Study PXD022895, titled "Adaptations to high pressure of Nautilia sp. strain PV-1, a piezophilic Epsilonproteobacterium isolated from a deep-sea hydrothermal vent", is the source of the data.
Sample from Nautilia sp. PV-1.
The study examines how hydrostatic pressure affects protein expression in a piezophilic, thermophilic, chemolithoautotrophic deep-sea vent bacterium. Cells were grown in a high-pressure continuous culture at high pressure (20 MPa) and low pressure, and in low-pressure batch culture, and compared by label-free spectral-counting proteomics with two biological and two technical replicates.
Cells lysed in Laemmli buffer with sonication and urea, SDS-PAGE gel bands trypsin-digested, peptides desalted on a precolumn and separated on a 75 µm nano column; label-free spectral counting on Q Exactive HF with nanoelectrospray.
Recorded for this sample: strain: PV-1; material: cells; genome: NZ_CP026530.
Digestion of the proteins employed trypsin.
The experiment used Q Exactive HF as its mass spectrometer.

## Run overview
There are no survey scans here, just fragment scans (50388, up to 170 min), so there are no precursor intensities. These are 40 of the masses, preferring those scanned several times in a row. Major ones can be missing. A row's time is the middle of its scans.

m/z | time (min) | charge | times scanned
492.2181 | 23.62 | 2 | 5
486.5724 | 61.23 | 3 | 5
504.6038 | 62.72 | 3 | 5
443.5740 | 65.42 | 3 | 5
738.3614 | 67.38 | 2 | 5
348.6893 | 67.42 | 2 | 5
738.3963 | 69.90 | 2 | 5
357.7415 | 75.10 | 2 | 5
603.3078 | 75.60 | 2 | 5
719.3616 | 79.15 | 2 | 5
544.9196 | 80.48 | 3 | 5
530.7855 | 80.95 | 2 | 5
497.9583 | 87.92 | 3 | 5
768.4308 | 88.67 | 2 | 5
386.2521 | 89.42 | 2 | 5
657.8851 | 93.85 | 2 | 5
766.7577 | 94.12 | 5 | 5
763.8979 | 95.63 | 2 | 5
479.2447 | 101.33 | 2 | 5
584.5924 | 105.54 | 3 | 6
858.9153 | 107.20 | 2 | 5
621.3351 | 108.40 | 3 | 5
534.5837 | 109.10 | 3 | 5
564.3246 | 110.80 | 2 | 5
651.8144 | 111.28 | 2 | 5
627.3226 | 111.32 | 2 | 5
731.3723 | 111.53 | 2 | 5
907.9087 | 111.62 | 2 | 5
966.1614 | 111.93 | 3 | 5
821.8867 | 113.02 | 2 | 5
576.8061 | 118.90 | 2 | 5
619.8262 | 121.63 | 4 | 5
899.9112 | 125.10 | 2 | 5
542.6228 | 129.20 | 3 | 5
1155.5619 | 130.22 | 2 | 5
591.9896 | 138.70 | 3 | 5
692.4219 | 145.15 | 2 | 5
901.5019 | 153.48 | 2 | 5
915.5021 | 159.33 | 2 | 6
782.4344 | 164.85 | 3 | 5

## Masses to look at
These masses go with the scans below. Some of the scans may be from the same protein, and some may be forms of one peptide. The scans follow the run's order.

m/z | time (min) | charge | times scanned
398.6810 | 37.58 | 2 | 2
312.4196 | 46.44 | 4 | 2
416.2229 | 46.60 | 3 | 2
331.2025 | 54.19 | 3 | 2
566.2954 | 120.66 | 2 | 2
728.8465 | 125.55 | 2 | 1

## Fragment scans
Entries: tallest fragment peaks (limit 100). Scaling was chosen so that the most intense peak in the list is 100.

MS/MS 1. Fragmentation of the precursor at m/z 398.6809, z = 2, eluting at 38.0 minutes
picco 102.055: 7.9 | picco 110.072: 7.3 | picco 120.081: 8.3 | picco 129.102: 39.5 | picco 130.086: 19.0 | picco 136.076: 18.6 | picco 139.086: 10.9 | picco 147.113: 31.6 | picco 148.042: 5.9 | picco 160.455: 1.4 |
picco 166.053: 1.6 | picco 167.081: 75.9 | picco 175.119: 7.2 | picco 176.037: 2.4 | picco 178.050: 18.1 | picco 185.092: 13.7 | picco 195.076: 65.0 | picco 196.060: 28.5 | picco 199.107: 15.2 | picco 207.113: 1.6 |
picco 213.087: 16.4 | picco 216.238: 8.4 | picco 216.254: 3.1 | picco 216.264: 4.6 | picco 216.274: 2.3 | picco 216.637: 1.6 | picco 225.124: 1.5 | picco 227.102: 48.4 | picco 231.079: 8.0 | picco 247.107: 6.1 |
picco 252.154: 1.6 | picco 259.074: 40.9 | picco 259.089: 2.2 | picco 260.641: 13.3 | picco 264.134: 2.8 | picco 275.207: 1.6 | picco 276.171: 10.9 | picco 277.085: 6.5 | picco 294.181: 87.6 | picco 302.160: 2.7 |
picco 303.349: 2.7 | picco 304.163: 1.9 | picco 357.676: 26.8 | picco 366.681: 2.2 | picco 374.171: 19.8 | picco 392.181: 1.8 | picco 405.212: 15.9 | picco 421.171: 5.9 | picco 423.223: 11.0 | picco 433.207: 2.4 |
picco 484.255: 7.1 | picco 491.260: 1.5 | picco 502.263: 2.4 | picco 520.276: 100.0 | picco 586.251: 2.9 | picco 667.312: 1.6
Candidate sequences: none found

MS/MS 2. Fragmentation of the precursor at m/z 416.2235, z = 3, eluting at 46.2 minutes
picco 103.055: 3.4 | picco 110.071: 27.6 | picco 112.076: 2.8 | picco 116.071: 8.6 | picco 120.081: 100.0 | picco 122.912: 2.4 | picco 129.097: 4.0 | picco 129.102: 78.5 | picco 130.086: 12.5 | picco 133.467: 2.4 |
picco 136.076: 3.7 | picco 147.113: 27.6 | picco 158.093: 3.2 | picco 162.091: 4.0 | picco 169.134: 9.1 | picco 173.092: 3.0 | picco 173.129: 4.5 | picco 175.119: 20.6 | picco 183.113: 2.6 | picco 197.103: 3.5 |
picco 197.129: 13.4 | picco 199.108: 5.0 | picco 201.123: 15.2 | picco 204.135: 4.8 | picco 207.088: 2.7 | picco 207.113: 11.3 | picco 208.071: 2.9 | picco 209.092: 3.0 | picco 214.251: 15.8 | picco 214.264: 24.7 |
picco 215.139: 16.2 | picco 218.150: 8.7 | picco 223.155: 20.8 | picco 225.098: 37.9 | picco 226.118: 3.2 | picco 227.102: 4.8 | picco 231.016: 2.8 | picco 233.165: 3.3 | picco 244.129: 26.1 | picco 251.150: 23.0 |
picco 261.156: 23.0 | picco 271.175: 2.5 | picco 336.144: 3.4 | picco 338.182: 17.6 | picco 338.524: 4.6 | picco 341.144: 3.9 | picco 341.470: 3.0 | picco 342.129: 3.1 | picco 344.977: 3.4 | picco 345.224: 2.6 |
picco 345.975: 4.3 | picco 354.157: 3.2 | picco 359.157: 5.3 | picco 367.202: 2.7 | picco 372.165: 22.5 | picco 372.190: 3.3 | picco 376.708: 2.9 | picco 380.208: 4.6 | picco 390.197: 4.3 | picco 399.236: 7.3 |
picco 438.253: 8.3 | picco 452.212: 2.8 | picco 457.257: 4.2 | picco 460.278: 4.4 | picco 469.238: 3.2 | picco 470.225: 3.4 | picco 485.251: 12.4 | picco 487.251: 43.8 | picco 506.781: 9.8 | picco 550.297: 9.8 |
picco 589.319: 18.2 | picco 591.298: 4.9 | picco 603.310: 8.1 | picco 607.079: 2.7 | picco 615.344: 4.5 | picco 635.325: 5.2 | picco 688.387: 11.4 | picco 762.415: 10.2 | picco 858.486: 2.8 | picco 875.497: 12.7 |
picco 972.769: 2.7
Candidate sequences:
1) FSHLFKPENK (99%)
Peaks accounted for:
immonium H: 110.071
immonium F: 120.081
y1-H2O: 129.102
y1-NH3: 130.086
y1: 147.113
internal-SH-CO: 197.103
internal-PE-CO: 199.108
internal-SH-H2O: 207.088
a2: 207.113
internal-PE-H2O: 209.092
internal-HL-CO: 223.155
internal-SH: 225.098
internal-PE: 227.102
y4++: 244.129
internal-HL: 251.150
y2: 261.156
internal-SHL: 338.182
internal-PEN: 341.144
b3-H2O: 354.157
y9+++: 367.202
b3: 372.165
y3-H2O: 372.190
y3: 390.197
y7++: 438.253
a4: 457.257
y4-H2O: 469.238
y4-NH3: 470.225
b4: 485.251
y4: 487.251
y8++: 506.781
y9++: 550.297
y5: 615.344
y6: 762.415
y7: 875.497

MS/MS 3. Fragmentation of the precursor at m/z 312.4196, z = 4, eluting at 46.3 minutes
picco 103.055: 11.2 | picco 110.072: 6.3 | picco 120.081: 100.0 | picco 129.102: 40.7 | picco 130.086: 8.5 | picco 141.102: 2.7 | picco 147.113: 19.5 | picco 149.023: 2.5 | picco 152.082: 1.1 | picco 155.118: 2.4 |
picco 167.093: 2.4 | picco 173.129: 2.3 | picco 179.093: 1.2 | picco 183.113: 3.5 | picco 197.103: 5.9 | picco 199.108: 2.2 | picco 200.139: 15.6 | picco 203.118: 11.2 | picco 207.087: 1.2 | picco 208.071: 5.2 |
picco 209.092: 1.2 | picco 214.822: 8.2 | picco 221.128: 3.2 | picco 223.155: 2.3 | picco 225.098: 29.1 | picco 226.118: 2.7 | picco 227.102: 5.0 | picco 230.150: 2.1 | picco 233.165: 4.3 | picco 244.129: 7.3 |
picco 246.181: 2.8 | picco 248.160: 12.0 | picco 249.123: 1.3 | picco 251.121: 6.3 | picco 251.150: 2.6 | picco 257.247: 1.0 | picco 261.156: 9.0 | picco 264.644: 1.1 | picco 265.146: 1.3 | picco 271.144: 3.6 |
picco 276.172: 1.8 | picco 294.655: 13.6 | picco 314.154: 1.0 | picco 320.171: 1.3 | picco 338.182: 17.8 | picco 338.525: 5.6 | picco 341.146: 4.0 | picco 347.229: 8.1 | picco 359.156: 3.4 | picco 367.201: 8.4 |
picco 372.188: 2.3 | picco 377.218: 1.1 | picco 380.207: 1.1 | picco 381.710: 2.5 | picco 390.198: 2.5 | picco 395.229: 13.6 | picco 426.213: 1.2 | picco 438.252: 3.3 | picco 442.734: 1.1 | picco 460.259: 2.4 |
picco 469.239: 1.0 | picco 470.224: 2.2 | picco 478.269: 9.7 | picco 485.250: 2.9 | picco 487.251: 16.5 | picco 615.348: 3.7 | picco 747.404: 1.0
The same neutral mass as scan 2, at another charge and at about the same time. Recurring here: scan 2's y1, y2, y3, y4, y4++, y5, y7++ and y9+++.
Candidate sequences:
1) FSHLFKPENK (99%)
Peaks accounted for:
immonium H: 110.072
immonium F: 120.081
y1-H2O: 129.102
y1-NH3: 130.086
y1: 147.113
internal-SH-CO: 197.103
internal-PE-CO: 199.108
internal-SH-H2O: 207.087
internal-PE-H2O: 209.092
internal-HL-CO: 223.155
internal-SH: 225.098
internal-PE: 227.102
y4++: 244.129
internal-HL: 251.150
y2: 261.156
internal-FK: 276.172
internal-SHL-H2O: 320.171
internal-SHL: 338.182
internal-PEN: 341.146
y9+++: 367.201
y3-H2O: 372.188
y6++: 381.710
y3: 390.198
y7++: 438.252
y4-H2O: 469.239
y4-NH3: 470.224
b4: 485.250
y4: 487.251
y5: 615.348

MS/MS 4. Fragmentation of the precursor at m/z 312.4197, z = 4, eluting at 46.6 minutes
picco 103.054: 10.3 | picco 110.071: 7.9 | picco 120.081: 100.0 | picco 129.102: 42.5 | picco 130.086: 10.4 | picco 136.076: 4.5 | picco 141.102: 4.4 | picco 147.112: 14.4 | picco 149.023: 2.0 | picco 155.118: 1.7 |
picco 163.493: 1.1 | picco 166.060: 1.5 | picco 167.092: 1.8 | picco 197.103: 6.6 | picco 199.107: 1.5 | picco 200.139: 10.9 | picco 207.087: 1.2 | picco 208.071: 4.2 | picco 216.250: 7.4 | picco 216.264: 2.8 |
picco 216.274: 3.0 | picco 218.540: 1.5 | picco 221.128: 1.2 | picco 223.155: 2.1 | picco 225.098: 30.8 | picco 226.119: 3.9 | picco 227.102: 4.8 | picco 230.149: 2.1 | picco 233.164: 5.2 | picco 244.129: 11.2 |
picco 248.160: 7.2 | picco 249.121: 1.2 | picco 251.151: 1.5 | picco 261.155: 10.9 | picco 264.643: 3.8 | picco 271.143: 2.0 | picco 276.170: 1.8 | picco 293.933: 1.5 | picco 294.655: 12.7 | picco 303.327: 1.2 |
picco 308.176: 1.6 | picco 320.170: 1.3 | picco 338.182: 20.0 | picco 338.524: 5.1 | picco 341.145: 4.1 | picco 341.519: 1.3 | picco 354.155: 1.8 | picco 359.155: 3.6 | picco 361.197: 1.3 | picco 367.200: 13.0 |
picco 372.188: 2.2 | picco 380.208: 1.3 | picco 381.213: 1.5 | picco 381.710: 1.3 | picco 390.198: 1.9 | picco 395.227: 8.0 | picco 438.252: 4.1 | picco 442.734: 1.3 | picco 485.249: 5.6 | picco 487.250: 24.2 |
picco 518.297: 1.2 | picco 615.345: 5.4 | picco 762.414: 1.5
Same precursor as scan 3 and at about the same time. The peaks in common include scan 3's y2, y3, y4, y4++, y5, y6++, y7++ and y9+++.
Candidate sequences:
1) FSHLFKPENK (99%)
Peaks accounted for:
immonium H: 110.071
immonium F: 120.081
y1-H2O: 129.102
y1-NH3: 130.086
y1: 147.112
internal-SH-CO: 197.103
internal-PE-CO: 199.107
internal-SH-H2O: 207.087
internal-HL-CO: 223.155
internal-SH: 225.098
internal-PE: 227.102
y4++: 244.129
internal-HL: 251.151
y2: 261.155
internal-FK: 276.170
y5++: 308.176
internal-SHL-H2O: 320.170
internal-SHL: 338.182
internal-PEN: 341.145
b3-H2O: 354.155
y9+++: 367.200
y3-H2O: 372.188
y6++: 381.710
y3: 390.198
y7++: 438.252
b4: 485.249
y4: 487.250
y5: 615.345
y6: 762.414

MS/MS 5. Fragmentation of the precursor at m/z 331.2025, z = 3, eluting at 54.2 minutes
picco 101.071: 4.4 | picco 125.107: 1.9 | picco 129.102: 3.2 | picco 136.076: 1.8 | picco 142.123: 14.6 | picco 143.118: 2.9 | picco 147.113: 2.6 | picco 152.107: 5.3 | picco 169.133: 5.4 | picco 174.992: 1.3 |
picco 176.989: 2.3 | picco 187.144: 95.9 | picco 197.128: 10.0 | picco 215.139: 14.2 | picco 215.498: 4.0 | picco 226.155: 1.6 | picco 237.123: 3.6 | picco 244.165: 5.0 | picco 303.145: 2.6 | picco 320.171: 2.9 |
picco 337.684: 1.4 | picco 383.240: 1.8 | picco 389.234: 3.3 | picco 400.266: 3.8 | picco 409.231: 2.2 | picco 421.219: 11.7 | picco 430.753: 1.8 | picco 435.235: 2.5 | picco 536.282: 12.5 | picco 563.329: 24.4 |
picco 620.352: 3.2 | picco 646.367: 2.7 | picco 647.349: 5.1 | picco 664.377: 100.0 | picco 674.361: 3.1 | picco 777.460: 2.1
Candidate sequences:
1) LTITYRPK (99%)
Peaks accounted for:
y1-H2O: 129.102
immonium Y: 136.076
y1: 147.113
a2: 187.144
b2-H2O: 197.128
b2: 215.139
y2-H2O: 226.155
y2: 244.165
internal-YR: 320.171
y3-NH3: 383.240
y6++: 389.234
y3: 400.266
internal-TYR: 421.219
y7-H2O++: 430.753
y4: 563.329
y5-H2O: 646.367
y5-NH3: 647.349
y5: 664.377
y6: 777.460

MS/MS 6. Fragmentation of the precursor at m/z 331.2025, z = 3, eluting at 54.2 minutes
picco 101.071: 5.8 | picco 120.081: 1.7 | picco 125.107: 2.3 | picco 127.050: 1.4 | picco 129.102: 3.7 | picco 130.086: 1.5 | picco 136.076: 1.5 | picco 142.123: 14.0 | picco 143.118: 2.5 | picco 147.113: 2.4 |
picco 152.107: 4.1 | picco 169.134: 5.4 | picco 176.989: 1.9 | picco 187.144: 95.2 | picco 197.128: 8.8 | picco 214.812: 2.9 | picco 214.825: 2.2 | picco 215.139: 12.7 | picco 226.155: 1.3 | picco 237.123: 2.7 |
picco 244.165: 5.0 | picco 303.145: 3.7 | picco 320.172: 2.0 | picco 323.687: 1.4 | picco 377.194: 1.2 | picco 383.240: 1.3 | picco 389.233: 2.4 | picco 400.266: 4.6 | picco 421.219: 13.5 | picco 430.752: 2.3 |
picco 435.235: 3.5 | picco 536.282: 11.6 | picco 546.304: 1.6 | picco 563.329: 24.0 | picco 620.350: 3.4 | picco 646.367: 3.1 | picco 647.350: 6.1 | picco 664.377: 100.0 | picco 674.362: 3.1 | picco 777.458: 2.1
The same precursor as scan 5 and at about the same time. Shared peaks include scan 5's b2, y1, y2, y3, y4, y5, y6 and y6++.
Candidate sequences:
1) LTITYRPK (99%)
Peaks accounted for:
y1-H2O: 129.102
y1-NH3: 130.086
immonium Y: 136.076
y1: 147.113
a2: 187.144
b2-H2O: 197.128
b2: 215.139
y2-H2O: 226.155
y2: 244.165
internal-YR: 320.172
y5-H2O++: 323.687
y3-NH3: 383.240
y6++: 389.233
y3: 400.266
internal-TYR: 421.219
y7-H2O++: 430.752
y4-NH3: 546.304
y4: 563.329
y5-H2O: 646.367
y5-NH3: 647.350
y5: 664.377
y6: 777.458

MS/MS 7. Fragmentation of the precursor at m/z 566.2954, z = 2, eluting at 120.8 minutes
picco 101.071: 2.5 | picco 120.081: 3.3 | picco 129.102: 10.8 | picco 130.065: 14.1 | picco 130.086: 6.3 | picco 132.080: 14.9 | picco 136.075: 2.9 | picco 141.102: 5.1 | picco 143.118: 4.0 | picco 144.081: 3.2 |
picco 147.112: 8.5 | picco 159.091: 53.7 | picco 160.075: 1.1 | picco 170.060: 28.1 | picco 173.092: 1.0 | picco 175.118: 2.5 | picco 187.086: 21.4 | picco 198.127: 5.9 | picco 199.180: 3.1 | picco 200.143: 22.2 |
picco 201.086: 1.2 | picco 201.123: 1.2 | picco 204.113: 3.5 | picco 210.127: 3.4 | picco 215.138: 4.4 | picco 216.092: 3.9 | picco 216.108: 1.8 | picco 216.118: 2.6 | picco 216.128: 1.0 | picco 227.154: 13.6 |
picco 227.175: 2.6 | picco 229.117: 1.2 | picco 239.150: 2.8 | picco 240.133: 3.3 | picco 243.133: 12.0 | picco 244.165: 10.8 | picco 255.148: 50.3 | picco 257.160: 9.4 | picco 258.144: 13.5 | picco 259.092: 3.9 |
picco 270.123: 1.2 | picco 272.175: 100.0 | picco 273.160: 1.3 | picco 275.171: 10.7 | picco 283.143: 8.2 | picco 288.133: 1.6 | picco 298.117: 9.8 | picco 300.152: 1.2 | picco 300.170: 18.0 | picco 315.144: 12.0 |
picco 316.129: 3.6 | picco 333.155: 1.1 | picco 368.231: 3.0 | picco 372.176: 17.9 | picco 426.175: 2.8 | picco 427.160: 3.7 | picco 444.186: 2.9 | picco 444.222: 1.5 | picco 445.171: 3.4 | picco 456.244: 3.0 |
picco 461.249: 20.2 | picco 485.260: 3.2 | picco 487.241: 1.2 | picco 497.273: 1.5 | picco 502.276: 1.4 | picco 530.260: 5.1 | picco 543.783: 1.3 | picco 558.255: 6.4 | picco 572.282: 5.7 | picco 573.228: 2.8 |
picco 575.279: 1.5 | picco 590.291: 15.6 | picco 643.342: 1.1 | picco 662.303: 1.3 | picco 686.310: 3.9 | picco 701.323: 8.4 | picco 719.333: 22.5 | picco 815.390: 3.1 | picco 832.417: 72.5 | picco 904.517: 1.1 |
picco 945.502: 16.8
Candidate sequences:
1) WIIEEWQK (99%)
Peaks accounted for:
immonium Q: 101.071
y1-H2O: 129.102
y1-NH3: 130.086
y1: 147.112
immonium W: 159.091
internal-II-CO: 199.180
internal-IE-CO: 215.138
internal-II: 227.175
internal-IE: 243.133
y2-H2O: 257.160
y2-NH3: 258.144
internal-EE: 259.092
a2: 272.175
y2: 275.171
internal-EW-CO: 288.133
internal-EW-H2O: 298.117
b2: 300.170
internal-WQ: 315.144
internal-EW: 316.129
internal-IEE: 372.176
internal-EWQ-H2O: 426.175
internal-EEW-H2O: 427.160
internal-EWQ: 444.186
y3-NH3: 444.222
internal-EEW: 445.171
y3: 461.249
internal-IIEE: 485.260
internal-IEEW: 558.255
y4-H2O: 572.282
internal-EEWQ: 573.228
y4: 590.291
y5-H2O: 701.323
y5: 719.333
y6-NH3: 815.390
y6: 832.417
y7: 945.502

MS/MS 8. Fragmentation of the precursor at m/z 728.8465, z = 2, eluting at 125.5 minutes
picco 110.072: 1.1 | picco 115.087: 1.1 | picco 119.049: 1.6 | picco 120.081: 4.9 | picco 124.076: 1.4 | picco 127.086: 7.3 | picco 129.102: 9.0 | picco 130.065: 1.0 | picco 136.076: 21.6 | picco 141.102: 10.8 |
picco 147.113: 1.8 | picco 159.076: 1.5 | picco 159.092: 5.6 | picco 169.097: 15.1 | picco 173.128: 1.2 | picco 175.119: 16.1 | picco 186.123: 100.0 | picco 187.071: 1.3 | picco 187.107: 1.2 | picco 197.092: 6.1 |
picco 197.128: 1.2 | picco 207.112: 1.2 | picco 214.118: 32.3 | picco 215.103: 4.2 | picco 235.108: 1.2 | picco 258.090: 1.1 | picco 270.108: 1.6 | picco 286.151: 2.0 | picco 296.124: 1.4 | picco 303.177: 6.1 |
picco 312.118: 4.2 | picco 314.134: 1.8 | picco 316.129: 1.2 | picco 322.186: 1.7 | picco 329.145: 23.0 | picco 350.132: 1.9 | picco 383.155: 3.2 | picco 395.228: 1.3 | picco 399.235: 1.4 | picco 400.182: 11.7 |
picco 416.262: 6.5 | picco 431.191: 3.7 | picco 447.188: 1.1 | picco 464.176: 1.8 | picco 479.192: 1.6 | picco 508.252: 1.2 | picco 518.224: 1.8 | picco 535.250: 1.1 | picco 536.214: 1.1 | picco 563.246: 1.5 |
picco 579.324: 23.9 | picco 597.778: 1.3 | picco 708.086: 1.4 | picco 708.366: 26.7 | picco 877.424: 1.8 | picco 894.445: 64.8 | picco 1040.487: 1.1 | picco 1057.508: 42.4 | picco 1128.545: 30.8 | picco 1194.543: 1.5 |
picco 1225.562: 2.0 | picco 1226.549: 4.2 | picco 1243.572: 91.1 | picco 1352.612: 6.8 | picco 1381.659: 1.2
Candidate sequences:
1) NVDAYWEYLQR (99%)
Peaks accounted for:
immonium Y: 136.076
internal-DA-CO: 159.076
immonium W: 159.092
y1: 175.119
a2: 186.123
internal-DA: 187.071
internal-VD-CO: 187.107
b2-NH3: 197.092
internal-AY-CO: 207.112
b2: 214.118
internal-VD: 215.103
internal-AY: 235.108
y2-NH3: 286.151
y2: 303.177
b3-NH3: 312.118
internal-WE: 316.129
b3: 329.145
internal-DAY: 350.132
b4-NH3: 383.155
y3-NH3: 399.235
b4: 400.182
y3: 416.262
internal-YWE: 479.192
a5: 535.250
internal-DAYW: 536.214
b5: 563.246
y4: 579.324
y5: 708.366
y6-NH3: 877.424
y6: 894.445
y7-NH3: 1040.487
y7: 1057.508
y8: 1128.545
y9-H2O: 1225.562
y9-NH3: 1226.549
y9: 1243.572

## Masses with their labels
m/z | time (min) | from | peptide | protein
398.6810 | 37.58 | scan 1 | unknown | -
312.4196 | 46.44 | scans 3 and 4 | FSHLFKPENK | PorB subunit of pyruvate:flavodoxin oxidoreductase (B9L7Q9)
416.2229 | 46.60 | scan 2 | FSHLFKPENK | PorB subunit of pyruvate:flavodoxin oxidoreductase (B9L7Q9)
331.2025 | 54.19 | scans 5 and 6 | LTITYRPK | PorB subunit of pyruvate:flavodoxin oxidoreductase (B9L7Q9)
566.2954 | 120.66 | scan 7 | WIIEEWQK | PorB subunit of pyruvate:flavodoxin oxidoreductase (B9L7Q9)
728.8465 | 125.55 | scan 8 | NVDAYWEYLQR | PorB subunit of pyruvate:flavodoxin oxidoreductase (B9L7Q9)

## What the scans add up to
- Scans 2, 3, 4, 5, 6, 7 and 8: 4 peptides of PorB subunit of pyruvate:flavodoxin oxidoreductase (NAMH_0243, B9L7Q9, Nautilia profundicola). These scans cover residues 261-268 and 283-311 of its 317 residues.